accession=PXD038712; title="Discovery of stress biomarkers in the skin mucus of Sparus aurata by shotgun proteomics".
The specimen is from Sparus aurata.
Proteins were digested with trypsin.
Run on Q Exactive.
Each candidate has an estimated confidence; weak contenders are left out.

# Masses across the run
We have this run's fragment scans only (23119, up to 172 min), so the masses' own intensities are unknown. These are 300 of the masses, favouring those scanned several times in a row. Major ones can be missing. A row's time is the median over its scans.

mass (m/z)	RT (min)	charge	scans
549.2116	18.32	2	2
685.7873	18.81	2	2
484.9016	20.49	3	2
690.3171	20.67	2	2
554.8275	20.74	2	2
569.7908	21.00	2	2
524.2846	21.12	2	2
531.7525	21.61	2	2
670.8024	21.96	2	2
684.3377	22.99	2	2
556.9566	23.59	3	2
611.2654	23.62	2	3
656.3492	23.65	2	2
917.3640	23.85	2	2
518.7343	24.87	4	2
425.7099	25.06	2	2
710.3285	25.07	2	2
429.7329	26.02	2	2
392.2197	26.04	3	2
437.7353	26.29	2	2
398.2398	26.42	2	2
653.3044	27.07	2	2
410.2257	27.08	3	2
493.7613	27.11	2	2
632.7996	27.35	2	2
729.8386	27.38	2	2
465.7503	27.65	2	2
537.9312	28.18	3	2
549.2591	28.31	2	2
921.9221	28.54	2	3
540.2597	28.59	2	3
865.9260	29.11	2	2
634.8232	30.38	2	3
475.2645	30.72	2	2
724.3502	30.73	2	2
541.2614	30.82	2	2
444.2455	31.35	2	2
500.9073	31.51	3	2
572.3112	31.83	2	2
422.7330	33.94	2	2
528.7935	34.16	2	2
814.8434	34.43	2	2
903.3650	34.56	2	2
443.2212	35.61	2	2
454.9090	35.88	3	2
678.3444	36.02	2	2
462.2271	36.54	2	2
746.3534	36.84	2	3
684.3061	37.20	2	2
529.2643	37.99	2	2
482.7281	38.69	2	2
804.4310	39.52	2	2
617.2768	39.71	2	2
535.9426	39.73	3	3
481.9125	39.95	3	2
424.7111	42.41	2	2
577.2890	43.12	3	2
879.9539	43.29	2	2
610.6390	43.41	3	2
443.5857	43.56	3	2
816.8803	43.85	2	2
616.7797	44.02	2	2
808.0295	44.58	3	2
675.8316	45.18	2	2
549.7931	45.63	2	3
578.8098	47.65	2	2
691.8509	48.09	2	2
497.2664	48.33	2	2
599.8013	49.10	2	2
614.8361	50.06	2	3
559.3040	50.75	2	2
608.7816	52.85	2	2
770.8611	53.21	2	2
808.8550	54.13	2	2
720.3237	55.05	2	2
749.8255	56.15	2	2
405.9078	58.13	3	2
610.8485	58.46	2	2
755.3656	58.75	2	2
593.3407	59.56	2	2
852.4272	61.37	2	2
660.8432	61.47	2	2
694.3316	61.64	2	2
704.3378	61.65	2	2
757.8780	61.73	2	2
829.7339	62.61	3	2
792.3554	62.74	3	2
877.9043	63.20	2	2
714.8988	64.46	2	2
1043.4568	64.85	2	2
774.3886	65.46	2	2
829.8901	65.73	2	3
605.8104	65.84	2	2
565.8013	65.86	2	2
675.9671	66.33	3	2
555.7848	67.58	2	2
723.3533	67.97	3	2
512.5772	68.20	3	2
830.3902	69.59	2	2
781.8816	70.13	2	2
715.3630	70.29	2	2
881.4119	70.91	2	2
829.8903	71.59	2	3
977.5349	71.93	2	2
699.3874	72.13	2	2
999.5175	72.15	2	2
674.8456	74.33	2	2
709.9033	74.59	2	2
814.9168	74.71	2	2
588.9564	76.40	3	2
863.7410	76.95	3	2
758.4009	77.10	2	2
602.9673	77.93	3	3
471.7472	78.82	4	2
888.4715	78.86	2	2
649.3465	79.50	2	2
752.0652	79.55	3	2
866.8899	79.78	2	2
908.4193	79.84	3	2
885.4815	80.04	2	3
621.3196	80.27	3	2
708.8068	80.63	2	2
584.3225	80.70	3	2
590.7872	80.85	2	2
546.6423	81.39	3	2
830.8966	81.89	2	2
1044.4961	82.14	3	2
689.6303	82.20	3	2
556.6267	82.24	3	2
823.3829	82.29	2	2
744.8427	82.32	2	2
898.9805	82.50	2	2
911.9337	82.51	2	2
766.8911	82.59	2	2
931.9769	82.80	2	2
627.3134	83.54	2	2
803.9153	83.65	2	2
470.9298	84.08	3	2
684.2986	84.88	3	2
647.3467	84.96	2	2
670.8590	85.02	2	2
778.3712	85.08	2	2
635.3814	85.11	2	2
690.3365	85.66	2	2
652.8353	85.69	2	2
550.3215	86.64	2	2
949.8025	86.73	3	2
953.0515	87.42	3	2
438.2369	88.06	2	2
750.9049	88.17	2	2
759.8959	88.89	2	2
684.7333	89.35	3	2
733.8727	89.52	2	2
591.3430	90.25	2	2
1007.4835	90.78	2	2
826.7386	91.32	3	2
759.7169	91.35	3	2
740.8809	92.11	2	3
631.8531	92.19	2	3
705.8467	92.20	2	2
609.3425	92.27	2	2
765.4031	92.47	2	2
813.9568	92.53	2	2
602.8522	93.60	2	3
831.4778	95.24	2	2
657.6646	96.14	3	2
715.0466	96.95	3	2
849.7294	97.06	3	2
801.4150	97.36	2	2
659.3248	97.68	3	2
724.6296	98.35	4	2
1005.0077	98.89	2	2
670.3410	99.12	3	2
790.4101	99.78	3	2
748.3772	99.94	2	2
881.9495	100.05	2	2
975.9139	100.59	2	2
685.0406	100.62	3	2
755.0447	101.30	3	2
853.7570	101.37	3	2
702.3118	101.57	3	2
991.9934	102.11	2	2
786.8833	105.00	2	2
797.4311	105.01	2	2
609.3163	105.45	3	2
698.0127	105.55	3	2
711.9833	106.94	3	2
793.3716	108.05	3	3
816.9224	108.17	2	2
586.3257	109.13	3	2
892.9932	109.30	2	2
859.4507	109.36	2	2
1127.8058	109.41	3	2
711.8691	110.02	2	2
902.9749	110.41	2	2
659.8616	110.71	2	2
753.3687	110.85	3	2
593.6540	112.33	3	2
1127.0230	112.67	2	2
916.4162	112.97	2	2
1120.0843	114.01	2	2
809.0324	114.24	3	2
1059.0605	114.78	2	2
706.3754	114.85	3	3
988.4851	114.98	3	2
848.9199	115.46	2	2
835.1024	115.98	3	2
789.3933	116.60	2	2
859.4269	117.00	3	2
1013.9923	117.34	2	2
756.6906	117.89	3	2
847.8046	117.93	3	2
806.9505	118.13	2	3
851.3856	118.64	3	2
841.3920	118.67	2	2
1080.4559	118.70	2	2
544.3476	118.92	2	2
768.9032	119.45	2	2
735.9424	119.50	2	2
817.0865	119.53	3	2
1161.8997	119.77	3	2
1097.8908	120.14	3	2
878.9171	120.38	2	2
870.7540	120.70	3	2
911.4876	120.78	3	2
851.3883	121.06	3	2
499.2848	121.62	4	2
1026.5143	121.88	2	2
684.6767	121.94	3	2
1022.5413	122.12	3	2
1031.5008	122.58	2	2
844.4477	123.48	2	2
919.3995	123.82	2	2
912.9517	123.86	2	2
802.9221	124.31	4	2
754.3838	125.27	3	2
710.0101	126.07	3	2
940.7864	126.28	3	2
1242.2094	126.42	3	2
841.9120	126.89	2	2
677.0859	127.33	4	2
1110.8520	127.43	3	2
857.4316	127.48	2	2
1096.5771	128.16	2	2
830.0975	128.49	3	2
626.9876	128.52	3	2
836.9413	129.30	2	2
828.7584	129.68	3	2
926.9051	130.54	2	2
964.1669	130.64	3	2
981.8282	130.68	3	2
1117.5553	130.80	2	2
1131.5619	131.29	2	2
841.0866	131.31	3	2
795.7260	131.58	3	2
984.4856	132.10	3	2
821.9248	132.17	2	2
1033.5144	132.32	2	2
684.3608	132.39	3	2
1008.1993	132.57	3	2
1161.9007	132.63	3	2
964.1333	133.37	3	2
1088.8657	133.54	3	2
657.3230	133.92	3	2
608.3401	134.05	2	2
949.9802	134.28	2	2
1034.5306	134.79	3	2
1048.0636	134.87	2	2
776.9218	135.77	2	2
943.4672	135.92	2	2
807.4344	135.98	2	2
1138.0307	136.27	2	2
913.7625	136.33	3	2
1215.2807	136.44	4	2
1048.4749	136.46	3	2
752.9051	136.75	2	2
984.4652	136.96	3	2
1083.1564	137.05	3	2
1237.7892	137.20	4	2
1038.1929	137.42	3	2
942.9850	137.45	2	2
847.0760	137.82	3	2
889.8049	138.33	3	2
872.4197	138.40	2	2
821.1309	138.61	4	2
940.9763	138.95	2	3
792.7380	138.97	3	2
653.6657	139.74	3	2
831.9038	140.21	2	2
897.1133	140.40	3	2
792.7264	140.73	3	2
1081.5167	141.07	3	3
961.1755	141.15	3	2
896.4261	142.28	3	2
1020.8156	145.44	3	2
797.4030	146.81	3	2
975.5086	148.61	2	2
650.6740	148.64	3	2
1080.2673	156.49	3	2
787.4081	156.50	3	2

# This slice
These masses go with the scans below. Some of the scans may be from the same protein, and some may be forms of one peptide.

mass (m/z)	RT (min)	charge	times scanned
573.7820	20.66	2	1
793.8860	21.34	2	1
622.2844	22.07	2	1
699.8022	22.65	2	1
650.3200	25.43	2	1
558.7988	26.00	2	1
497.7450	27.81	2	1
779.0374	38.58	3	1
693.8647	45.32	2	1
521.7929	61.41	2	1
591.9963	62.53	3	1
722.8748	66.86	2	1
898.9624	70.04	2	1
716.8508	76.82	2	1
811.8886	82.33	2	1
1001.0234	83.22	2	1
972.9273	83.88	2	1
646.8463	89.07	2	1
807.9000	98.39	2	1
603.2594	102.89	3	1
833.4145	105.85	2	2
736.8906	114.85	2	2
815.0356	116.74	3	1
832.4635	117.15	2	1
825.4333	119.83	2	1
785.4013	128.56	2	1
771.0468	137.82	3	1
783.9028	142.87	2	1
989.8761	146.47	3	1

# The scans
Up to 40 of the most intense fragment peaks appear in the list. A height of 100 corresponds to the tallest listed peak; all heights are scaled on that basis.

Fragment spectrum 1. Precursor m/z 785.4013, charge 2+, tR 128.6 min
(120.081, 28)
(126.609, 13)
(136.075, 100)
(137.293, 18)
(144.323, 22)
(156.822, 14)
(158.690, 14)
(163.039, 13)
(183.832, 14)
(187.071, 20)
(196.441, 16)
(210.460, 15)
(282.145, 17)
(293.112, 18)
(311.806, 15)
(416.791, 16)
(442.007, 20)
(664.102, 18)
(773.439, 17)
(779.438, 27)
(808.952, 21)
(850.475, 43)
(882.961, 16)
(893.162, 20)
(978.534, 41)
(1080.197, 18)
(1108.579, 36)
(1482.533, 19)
Top candidate: EGLYEQAYQLLSR, 0.90
Peaks accounted for:
136.075,imm. Y
187.071,b2
282.145,b3-18
779.438,y6
850.475,y7
978.534,y8

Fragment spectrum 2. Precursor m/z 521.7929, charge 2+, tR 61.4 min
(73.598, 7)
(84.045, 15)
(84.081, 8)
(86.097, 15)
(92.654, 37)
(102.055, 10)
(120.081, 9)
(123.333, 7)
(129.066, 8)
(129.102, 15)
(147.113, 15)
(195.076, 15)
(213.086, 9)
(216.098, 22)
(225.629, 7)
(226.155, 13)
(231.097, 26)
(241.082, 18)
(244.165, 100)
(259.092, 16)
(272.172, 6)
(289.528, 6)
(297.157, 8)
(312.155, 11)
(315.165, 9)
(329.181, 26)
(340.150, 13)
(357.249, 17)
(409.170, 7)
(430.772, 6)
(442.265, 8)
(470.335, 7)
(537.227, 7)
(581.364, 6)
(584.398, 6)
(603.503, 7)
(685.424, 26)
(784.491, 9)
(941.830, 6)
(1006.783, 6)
Top candidate: EEVSQLLPK, 0.99
Peaks accounted for:
84.045,imm. E-18
84.081,imm. K-17
86.097,imm. L/I
102.055,a1
129.102,y1-18
147.113,y1
216.098,internal SQ
226.155,y2-18
231.097,a2
241.082,b2-18
244.165,y2
259.092,b2
297.157,internal VSQ-18
315.165,internal VSQ
329.181,internal SQL
340.150,b3-18
357.249,y3
442.265,internal SQLL
470.335,y4
581.364,y5-17
685.424,y6
784.491,y7

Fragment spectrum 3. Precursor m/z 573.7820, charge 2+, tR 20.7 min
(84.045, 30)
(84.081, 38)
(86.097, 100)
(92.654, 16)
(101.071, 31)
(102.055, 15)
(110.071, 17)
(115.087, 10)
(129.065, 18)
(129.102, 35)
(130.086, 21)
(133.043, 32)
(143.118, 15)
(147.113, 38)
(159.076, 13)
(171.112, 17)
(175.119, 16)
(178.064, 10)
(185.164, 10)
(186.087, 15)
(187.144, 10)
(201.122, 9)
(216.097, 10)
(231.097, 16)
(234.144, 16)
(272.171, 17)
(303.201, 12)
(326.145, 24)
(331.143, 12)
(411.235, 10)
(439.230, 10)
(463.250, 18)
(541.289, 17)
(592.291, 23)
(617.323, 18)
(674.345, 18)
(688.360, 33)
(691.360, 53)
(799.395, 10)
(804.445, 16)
Top candidate: LGC(cam)QADGAAGVK, 0.99
Peaks accounted for:
84.045,imm. Q-17
84.081,imm. K-17
86.097,imm. L/I
101.071,imm. Q
129.102,y1-18
130.086,y1-17
133.043,imm. C(cam)
143.118,a2
147.113,y1
171.112,b2
303.201,y3
331.143,b3
617.323,y7
688.360,y8
799.395,y9-17

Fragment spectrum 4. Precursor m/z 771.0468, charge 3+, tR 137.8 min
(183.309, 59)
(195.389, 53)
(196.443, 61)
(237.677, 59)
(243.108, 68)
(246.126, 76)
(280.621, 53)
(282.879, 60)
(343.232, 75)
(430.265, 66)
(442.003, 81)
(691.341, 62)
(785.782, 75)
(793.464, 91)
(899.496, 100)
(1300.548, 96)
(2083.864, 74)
Top candidate: NQYPILGLLSDDYQC(cam)TSPVK, 0.90
Peaks accounted for:
243.108,b2
343.232,y3
430.265,y4
691.341,y6
899.496,b8

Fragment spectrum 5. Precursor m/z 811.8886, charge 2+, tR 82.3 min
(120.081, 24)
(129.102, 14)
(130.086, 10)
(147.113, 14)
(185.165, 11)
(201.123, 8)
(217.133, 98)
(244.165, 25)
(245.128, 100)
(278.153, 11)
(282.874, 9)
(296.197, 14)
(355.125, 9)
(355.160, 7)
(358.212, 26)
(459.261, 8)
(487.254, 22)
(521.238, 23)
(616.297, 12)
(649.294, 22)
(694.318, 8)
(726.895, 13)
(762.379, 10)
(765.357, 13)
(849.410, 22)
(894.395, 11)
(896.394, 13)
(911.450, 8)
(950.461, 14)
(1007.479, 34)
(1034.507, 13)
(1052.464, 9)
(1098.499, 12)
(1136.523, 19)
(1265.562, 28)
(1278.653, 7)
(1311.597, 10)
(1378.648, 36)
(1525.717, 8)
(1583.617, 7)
Top candidate: PFLEEGTSLQNEMK, 0.99
Peaks accounted for:
120.081,imm. F
129.102,y1-18
130.086,y1-17
147.113,y1
201.123,internal SL
217.133,a2
245.128,b2
278.153,y2
358.212,b3
459.261,a4
487.254,b4
521.238,y4
616.297,b5
649.294,y5
762.379,y6
849.410,y7
950.461,y8
1007.479,y9
1136.523,y10
1265.562,y11
1378.648,y12
1525.717,y13

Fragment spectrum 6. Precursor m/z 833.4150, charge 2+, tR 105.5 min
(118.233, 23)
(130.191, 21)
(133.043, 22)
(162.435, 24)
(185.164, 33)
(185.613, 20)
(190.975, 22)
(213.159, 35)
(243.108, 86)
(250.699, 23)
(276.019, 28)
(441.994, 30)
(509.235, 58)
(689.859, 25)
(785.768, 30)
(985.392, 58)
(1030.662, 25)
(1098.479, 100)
Top candidate: VINQILTEMDGMSSK, 0.90
Peaks accounted for:
185.164,a2
213.159,b2
243.108,internal NQ
509.235,y5
985.392,y9
1098.479,y10

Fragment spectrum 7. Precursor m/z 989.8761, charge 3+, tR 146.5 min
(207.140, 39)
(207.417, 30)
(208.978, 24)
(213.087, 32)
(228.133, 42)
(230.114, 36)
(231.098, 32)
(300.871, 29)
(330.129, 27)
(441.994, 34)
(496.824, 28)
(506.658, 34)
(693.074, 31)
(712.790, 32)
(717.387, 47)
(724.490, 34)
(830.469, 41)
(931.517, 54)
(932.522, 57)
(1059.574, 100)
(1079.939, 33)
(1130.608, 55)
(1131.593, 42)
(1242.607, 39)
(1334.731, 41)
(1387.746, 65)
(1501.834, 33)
Top candidate: ETILGQQQTQNLLLTNLQTIQATLER, 0.60
Peaks accounted for:
213.087,b2-18
231.098,b2
717.387,y6
830.469,y7
931.517,y8
932.522,y8 iso1
1059.574,y9
1387.746,y12

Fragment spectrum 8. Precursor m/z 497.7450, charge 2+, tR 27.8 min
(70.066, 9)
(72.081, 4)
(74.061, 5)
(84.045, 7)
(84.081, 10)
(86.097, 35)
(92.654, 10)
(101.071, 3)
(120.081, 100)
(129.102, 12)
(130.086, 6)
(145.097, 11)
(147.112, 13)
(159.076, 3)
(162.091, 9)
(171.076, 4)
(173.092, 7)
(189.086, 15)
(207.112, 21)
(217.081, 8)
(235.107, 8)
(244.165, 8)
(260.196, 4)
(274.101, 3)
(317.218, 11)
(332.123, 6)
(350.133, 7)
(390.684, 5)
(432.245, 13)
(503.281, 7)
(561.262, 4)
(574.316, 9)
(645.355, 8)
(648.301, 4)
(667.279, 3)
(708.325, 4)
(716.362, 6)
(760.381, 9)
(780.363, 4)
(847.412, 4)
Top candidate: FSDAAAN(deam)GIK, 0.99
Peaks accounted for:
84.081,imm. K-17
86.097,imm. L/I
120.081,imm. F
129.102,y1-18
130.086,y1-17
147.112,y1
207.112,a2
235.107,b2
260.196,y2
274.101,internal SDA
317.218,y3
332.123,b3-18
350.133,b3
432.245,y4
503.281,y5
574.316,y6
645.355,y7
760.381,y8
847.412,y9

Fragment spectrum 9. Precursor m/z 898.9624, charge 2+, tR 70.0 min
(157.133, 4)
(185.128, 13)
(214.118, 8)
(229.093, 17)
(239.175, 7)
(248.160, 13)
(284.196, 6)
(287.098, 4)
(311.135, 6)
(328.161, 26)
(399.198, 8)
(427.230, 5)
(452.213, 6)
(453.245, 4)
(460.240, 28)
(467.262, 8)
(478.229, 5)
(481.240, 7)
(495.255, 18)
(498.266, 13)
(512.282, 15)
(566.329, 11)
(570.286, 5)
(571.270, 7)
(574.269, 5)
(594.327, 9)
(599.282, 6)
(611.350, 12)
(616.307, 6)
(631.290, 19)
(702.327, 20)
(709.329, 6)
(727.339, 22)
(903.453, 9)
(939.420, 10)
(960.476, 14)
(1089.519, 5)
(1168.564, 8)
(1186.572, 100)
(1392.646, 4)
Top candidate: IAVNNVPEGPAFQPDTK, 0.99
Peaks accounted for:
157.133,a2
185.128,b2
214.118,internal VN
229.093,internal NN
248.160,y2
284.196,b3
328.161,internal VNN
399.198,internal AVNN
427.230,internal VNNV
452.213,internal PEGPA
460.240,y4
495.255,b5-17
512.282,b5
570.286,y5-18
571.270,y5-17
594.327,b6-17
599.282,internal PEGPAF
611.350,b6
903.453,y8
960.476,y9
1089.519,y10
1168.564,y11-18
1186.572,y11

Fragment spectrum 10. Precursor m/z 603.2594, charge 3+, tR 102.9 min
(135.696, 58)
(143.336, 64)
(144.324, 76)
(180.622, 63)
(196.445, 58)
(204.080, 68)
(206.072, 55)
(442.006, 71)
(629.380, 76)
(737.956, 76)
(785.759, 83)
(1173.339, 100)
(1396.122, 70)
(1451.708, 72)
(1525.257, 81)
Top candidate: unassigned

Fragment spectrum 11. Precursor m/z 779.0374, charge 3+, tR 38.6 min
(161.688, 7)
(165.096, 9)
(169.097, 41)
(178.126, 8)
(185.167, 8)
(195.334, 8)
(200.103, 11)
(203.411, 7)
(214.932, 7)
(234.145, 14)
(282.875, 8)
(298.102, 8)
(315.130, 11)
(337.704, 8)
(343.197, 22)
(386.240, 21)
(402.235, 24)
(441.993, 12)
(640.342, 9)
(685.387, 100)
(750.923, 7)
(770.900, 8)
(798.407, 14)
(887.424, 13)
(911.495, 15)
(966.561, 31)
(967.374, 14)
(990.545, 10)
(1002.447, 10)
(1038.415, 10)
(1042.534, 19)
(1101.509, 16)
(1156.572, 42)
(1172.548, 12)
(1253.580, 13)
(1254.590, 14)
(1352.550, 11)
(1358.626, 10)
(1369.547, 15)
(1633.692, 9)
Top candidate: AQEEEHGGEATETPAIPTTPAAK, 0.90
Peaks accounted for:
200.103,b2
315.130,internal GGEA
343.197,y7^2
386.240,y4
640.342,y13-18^2
685.387,y7
966.561,y10
967.374,b9
1038.415,b10
1369.547,b13
1633.692,b16-17

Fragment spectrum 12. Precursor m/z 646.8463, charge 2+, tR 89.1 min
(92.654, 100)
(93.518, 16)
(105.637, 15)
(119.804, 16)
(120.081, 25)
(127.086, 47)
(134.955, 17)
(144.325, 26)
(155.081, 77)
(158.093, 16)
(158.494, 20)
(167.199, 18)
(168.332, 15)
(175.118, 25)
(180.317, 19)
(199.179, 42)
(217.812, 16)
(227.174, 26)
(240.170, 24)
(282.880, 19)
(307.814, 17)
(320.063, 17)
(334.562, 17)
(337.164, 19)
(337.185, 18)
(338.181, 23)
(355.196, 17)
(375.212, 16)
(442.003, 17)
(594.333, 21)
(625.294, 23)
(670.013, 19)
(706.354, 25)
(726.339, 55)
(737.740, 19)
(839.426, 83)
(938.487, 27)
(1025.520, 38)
Top candidate: GPLSVLTGTEYR, 0.99
Peaks accounted for:
127.086,a2
155.081,b2
158.093,y1-17
175.118,y1
240.170,a3
337.185,b4-18
338.181,y2
355.196,b4
625.294,y5
726.339,y6
839.426,y7
938.487,y8
1025.520,y9

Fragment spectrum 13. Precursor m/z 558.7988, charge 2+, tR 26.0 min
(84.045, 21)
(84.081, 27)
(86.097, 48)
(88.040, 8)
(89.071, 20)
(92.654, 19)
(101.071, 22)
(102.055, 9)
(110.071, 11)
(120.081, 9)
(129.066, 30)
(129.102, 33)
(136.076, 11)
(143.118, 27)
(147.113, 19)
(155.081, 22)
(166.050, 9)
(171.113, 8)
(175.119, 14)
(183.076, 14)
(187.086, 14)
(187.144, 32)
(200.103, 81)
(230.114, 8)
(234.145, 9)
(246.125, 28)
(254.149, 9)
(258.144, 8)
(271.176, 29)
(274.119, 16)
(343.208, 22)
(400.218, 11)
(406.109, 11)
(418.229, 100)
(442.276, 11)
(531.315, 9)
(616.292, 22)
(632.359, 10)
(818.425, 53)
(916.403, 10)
Top candidate: AGAVGETLPSSK, 0.99
Peaks accounted for:
84.045,imm. E-18
84.081,imm. K-17
86.097,imm. L/I
101.071,a2
102.055,imm. E
129.066,b2
129.102,y1-18
143.118,internal AV-28
147.113,y1
171.113,internal AV
200.103,b3
234.145,y2
400.218,y4-18
418.229,y4
531.315,y5
632.359,y6
818.425,y8

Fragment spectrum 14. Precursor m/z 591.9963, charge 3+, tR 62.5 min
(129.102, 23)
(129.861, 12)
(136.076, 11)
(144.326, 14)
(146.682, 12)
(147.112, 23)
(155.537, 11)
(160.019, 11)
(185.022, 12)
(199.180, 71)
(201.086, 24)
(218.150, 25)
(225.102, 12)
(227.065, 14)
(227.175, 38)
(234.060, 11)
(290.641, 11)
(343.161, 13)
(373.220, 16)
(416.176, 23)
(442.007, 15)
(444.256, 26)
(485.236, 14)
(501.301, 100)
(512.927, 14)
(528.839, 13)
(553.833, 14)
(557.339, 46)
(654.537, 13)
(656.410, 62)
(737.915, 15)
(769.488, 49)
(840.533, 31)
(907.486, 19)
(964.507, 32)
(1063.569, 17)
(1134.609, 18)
Top candidate: LLAAEAAAVGYKDPSVAK, 0.90
Peaks accounted for:
129.102,y1-18
136.076,imm. Y
147.112,y1
199.180,a2
201.086,internal AE
218.150,y2
227.175,b2
343.161,internal AAEA
501.301,y5
907.486,y8
964.507,y9
1063.569,y10
1134.609,y11
Probable second peptide in the scan: DTQALVLAPTR [z=2] - y3 373.220, b4 416.176, y4 444.256, y5 557.339, y6 656.410, y7 769.488, y8 840.533

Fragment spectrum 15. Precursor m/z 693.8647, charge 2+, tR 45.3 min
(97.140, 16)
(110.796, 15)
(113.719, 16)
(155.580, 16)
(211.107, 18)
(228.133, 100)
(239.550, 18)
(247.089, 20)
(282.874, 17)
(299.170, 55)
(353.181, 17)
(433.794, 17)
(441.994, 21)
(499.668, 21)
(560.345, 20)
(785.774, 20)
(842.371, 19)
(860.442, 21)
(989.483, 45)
Top candidate: INAVEEIQQTNK, 0.90
Peaks accounted for:
211.107,b2-17
228.133,b2
299.170,b3
860.442,y7
989.483,y8

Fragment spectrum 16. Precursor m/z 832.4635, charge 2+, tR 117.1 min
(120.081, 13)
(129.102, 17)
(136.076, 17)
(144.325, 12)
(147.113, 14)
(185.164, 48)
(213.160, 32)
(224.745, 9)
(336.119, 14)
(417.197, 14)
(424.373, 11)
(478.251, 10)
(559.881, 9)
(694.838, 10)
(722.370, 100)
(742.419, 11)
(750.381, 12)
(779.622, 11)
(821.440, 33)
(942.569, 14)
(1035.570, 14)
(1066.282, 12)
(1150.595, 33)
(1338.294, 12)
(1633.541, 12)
Top candidate: LVTSLDTIVPFETTK, 0.99
Peaks accounted for:
120.081,imm. F
129.102,y1-18
147.113,y1
185.164,a2
213.160,b2
417.197,internal TSLD
478.251,y4
722.370,y6
821.440,y7
1035.570,y9
1150.595,y10

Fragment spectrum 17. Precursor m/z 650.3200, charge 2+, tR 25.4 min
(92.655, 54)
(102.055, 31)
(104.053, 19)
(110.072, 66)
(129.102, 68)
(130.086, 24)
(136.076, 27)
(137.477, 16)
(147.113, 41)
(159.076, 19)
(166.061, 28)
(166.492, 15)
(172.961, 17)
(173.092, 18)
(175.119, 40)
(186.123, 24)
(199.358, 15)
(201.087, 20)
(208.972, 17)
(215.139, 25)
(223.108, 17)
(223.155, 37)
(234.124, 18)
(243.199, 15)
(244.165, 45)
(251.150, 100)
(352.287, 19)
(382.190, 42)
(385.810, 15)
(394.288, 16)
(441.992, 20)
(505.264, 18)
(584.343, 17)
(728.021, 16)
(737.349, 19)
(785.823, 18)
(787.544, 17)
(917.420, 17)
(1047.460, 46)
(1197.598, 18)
Top candidate: no peptide assigned

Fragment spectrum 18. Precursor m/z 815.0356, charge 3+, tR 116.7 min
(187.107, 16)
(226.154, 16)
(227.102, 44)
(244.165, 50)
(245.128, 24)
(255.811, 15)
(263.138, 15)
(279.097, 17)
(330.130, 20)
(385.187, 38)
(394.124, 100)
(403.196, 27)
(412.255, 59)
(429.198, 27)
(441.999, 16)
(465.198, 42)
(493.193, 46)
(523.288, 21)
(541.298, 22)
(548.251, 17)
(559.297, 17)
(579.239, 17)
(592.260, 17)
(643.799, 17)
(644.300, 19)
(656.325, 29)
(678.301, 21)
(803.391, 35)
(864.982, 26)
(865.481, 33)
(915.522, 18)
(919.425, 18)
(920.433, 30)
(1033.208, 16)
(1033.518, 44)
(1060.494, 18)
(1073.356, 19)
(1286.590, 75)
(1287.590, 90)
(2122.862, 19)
Top candidate: YDDVVPFGTYPEEQFDEPAPK, 0.99
Peaks accounted for:
226.154,y2-18
227.102,internal PE
244.165,y2
245.128,internal PF
279.097,b2
330.130,internal DDV
394.124,b3
403.196,internal PFGT
412.255,y4
429.198,internal DDVV
465.198,a4
493.193,b4
523.288,y5-18
541.298,y5
592.260,b5
643.799,y11^2
644.300,y11^2 iso1
656.325,y6
803.391,y7
1060.494,y9
1286.590,y11
1287.590,y11 iso1

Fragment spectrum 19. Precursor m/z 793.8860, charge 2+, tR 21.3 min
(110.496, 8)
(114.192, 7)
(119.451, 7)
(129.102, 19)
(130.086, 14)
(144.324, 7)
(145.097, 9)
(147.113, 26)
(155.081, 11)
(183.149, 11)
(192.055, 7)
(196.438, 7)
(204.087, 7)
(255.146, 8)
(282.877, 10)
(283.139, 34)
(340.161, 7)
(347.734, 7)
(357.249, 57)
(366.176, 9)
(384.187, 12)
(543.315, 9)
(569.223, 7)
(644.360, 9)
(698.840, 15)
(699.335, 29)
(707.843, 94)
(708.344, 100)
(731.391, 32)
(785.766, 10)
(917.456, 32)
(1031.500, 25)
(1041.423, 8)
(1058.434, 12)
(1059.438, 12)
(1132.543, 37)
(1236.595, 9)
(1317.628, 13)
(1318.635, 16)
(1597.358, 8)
Top candidate: TAPGQTNGESTGEPIK, 0.99
Peaks accounted for:
129.102,y1-18
130.086,y1-17
145.097,a2
147.113,y1
155.081,b2-18
283.139,internal PGQ
357.249,y3
384.187,internal PGQT
543.315,y5
644.360,y6
698.840,y14-18^2
699.335,y14-17^2
707.843,y14^2
708.344,y14^2 iso1
731.391,y7
917.456,y9
1031.500,y10
1132.543,y11
1317.628,y13
1318.635,y13 iso1

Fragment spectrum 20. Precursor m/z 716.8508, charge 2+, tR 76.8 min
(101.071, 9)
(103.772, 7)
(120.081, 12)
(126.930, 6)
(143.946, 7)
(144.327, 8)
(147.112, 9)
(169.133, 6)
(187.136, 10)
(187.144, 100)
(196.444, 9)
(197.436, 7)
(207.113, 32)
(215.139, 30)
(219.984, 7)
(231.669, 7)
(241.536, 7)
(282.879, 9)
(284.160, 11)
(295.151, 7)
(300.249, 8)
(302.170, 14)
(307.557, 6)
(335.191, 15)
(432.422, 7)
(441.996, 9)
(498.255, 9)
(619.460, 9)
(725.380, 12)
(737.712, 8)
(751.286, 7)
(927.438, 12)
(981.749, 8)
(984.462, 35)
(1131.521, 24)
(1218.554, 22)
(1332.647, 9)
Top candidate: TLSFGSDLNYSTK, 0.99
Peaks accounted for:
120.081,imm. F
147.112,y1
187.144,a2
215.139,b2
284.160,b3-18
302.170,b3
335.191,y3
498.255,y4
725.380,y6
927.438,y8
984.462,y9
1131.521,y10
1218.554,y11

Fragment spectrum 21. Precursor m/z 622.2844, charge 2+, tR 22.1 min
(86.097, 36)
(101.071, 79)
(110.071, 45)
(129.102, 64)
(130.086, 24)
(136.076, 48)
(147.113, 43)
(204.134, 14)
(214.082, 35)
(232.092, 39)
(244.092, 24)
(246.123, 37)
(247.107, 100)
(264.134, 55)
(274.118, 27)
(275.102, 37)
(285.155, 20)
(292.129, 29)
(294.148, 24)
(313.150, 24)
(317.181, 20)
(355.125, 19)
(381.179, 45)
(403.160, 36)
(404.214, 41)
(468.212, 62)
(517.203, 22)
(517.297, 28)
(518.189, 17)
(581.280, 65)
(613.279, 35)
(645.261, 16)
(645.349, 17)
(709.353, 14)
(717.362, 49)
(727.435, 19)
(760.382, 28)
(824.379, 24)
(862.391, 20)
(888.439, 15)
Top candidate: QYQDQLSSM(ox)K, 0.99
Peaks accounted for:
86.097,imm. L/I
101.071,a1
129.102,y1-18
130.086,y1-17
136.076,imm. Y
147.113,y1
244.092,internal QD
264.134,a2
274.118,b2-18
275.102,b2-17
292.129,b2
294.148,y2
317.181,y3-64
381.179,y3
403.160,b3-17
404.214,y4-64
468.212,y4
517.203,b4-18
517.297,y5-64
518.189,b4-17
613.279,parent-18^2
645.261,b5-18
709.353,y6
760.382,y7-64
824.379,y7
888.439,y8-64

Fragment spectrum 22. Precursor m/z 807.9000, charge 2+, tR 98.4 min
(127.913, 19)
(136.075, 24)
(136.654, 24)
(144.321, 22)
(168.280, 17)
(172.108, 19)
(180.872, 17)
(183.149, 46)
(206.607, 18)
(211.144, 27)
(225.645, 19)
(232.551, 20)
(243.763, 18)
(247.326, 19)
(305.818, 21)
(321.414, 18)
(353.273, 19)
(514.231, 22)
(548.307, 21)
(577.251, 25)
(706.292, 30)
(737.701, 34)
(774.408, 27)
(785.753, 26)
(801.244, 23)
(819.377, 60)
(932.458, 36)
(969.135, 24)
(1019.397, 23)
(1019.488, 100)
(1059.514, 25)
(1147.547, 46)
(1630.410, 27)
Top candidate: EGAPLQSLLEAC(cam)GNR, 0.90
Peaks accounted for:
577.251,y5
706.292,y6
819.377,y7
932.458,y8
1019.488,y9
1147.547,y10

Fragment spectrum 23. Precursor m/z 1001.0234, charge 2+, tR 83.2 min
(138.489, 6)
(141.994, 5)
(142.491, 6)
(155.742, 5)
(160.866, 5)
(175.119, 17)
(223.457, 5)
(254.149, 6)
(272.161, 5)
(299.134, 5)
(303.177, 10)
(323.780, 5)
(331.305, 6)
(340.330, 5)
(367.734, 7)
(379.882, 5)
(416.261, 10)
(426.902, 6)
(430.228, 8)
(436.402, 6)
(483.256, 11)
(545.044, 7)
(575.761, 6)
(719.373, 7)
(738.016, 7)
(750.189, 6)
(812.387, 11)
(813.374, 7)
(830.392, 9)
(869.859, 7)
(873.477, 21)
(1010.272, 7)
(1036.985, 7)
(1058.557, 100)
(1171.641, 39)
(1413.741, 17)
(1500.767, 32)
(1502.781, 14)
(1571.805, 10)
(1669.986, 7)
Top candidate: TGLGTASNQIGGASEQLLQR, 0.99
Peaks accounted for:
175.119,y1
254.149,b3-18
272.161,b3
303.177,y2
416.261,y3
430.228,b5
483.256,b6-18
812.387,b9-18
813.374,b9-17
830.392,b9
873.477,y7
1058.557,y10
1171.641,y11
1413.741,y13
1500.767,y14
1571.805,y15

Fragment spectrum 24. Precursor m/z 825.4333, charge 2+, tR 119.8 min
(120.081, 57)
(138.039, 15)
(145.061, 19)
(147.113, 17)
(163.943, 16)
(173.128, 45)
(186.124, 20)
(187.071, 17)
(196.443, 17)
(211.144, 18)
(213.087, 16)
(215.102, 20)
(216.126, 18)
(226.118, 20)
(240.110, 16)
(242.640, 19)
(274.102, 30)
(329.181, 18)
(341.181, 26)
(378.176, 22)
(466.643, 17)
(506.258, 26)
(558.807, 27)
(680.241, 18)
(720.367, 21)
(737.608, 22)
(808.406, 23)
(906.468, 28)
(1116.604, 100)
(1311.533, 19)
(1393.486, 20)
Top candidate: ADSLFPIVSAASIC(cam)AK, 0.90
Peaks accounted for:
120.081,imm. F
147.113,y1
187.071,b2
211.144,internal PI
274.102,b3
329.181,internal VSAA
378.176,y3
558.807,y11^2
720.367,y7
906.468,y9
1116.604,y11

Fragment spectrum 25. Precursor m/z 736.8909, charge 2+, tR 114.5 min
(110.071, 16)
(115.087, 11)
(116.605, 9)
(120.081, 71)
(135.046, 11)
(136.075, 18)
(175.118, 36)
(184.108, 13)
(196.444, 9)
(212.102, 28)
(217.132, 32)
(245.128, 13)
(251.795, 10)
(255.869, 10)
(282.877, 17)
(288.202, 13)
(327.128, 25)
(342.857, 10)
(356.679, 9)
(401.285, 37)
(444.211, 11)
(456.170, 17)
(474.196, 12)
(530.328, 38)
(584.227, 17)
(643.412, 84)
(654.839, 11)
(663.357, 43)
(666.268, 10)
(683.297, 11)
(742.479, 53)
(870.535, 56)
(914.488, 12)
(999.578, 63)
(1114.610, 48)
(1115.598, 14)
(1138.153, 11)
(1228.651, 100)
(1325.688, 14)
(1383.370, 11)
Top candidate: FPNLSQFKAHQR, 0.85
Peaks accounted for:
110.071,imm. H
120.081,imm. F
175.118,y1
217.132,a2
245.128,b2
654.839,y11-17^2
663.357,y11^2
914.488,y7
1114.610,y9
1228.651,y10

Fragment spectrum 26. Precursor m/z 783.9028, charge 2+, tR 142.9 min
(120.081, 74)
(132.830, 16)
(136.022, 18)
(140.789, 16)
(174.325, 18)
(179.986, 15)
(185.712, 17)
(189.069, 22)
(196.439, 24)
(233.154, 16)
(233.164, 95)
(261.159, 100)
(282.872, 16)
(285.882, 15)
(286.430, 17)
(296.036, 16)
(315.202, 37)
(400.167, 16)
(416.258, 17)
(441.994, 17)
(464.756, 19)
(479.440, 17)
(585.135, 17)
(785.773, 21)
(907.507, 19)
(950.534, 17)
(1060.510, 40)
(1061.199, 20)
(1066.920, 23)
Top candidate: FLVFPEDAWFPAK, 0.90
Peaks accounted for:
120.081,imm. F
233.164,a2
261.159,b2
315.202,y3
1060.510,y9

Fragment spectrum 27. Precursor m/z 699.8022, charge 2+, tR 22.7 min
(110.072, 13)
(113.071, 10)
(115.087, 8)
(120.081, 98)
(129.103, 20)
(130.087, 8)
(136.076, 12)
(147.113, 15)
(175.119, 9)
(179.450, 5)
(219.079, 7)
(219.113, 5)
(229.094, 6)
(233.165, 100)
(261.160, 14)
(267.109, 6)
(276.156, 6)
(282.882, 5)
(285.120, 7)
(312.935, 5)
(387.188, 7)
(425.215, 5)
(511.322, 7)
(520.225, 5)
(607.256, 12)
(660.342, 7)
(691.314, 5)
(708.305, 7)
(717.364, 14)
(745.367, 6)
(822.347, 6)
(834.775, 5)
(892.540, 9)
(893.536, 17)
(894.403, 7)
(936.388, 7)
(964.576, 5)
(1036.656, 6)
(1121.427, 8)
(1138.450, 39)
Top candidate: FISDNNTSDEEK, 0.99
Peaks accounted for:
120.081,imm. F
129.103,y1-18
130.087,y1-17
147.113,y1
229.094,internal NN
233.165,a2
261.160,b2
276.156,y2
387.188,y3-18
520.225,y4
607.256,y5
708.305,y6
822.347,y7
936.388,y8
1121.427,y10-17
1138.450,y10

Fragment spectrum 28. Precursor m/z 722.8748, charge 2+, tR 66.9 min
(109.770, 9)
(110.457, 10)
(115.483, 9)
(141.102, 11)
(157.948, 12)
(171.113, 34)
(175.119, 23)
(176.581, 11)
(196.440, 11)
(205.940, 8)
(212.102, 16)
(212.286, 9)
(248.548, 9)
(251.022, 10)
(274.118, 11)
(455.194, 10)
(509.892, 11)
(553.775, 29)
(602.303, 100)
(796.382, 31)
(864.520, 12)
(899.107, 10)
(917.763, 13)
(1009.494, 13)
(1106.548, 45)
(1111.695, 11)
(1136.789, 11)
Top candidate: VAAPPNVTYELDR, 0.99
Peaks accounted for:
171.113,b2
175.119,y1
212.102,internal PN
553.775,y9^2
602.303,y10^2
796.382,y6
1009.494,y8
1106.548,y9

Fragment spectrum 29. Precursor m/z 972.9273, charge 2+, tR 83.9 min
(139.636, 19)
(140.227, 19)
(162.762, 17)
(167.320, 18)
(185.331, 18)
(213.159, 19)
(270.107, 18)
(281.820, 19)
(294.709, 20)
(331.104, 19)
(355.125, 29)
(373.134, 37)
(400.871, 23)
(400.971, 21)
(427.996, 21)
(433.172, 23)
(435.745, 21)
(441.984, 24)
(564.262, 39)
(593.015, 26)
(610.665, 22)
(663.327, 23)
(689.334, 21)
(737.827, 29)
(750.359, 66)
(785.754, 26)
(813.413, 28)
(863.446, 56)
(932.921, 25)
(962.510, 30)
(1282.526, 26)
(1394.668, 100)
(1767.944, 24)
Top candidate: DSSTC(cam)PGDYVLSVSENSK, 0.90
Peaks accounted for:
213.159,internal VL
270.107,internal PGD
373.134,b4-18
433.172,internal PGDY
564.262,y5
663.327,y6
689.334,y13-17^2
750.359,y7
863.446,y8
962.510,y9
1282.526,b12
1394.668,y13

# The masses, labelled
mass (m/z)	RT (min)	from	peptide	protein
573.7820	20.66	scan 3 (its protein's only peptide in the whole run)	LGC(cam)QADGAAGVK	grk5l (rests on one peptide)
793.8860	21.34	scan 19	TAPGQTNGESTGEPIK	AP1G2
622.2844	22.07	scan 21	QYQDQLSSM(ox)K	pof1b
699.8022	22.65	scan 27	FISDNNTSDEEK	Uncharacterized LOC115591284 (A0A671UTC1)
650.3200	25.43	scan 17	unassigned	-
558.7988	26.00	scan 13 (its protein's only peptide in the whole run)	AGAVGETLPSSK	Uncharacterized LOC115587419 (A0A671W5H9) (rests on one peptide)
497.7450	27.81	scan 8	FSDAAAN(deam)GIK	Zgc:152830 (A0A671U9K6)
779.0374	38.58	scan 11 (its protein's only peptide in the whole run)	AQEEEHGGEATETPAIPTTPAAK	aspscr1 (rests on one peptide)
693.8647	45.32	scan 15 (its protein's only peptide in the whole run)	INAVEEIQQTNK	Drebrin-like a (A0A671VT34) (rests on one peptide)
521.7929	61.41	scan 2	EEVSQLLPK	HD domain-containing protein (A0A671W541)
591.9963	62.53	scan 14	LLAAEAAAVGYKDPSVAK	Desmoplakin b (A0A671W225)
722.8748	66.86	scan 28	VAAPPNVTYELDR	arhgef1
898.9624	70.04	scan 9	IAVNNVPEGPAFQPDTK	Uncharacterized LOC115591284 (A0A671UTC1)
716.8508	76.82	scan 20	TLSFGSDLNYSTK	EIF3A
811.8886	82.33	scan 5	PFLEEGTSLQNEMK	Si:dkey-17e16.9 (A0A671WXM6)
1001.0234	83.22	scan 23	TGLGTASNQIGGASEQLLQR	plin3
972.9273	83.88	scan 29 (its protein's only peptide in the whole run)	DSSTC(cam)PGDYVLSVSENSK	CRKL (rests on one peptide)
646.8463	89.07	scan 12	GPLSVLTGTEYR	Lipoxygenase domain-containing protein (A0A671X1L3)
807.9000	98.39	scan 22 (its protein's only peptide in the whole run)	EGAPLQSLLEAC(cam)GNR	AIG1-type G domain-containing protein (A0A671YX76) (rests on one peptide)
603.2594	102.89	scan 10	unassigned	-
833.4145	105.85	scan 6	VINQILTEMDGMSSK	VCP
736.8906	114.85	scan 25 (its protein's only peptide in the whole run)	FPNLSQFKAHQR	Zinc finger protein 436-like (A0A671Y3E6) (rests on one peptide)
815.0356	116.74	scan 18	YDDVVPFGTYPEEQFDEPAPK	Si:dkey-17e16.9 (A0A671WXM6)
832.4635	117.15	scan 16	LVTSLDTIVPFETTK	PCCB
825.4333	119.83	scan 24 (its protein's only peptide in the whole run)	ADSLFPIVSAASIC(cam)AK	RNASEH2A (rests on one peptide)
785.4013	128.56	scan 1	EGLYEQAYQLLSR	TRADD
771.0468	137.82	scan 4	NQYPILGLLSDDYQC(cam)TSPVK	pof1b
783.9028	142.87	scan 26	FLVFPEDAWFPAK	Lipoxygenase domain-containing protein (A0A671X1L3)
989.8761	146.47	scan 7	ETILGQQQTQNLLLTNLQTIQATLER (uncertain)	TPR, if the peptide is right

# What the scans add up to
- Scans 4 and 21: 2 peptides of POF1B helix-loop-helix domain-containing protein (pof1b, A0A671VT07). These scans cover residues 212-221 and 306-325 of its 348 residues.
- Scans 5 and 18: 2 peptides of Si:dkey-17e16.9 (LOC115573718, A0A671WXM6). These scans cover residues 239-252 and 571-591 of its 633 residues.
- Scans 9 and 27: 2 peptides of Uncharacterized LOC115591284 (LOC115591284, A0A671UTC1). These scans cover residues 495-511 and 1956-1967 of its 2029 residues.
- Scans 12 and 26: 2 peptides of Lipoxygenase domain-containing protein (LOC115591220, A0A671X1L3). These scans cover residues 40-51 and 73-85 of its 609 residues.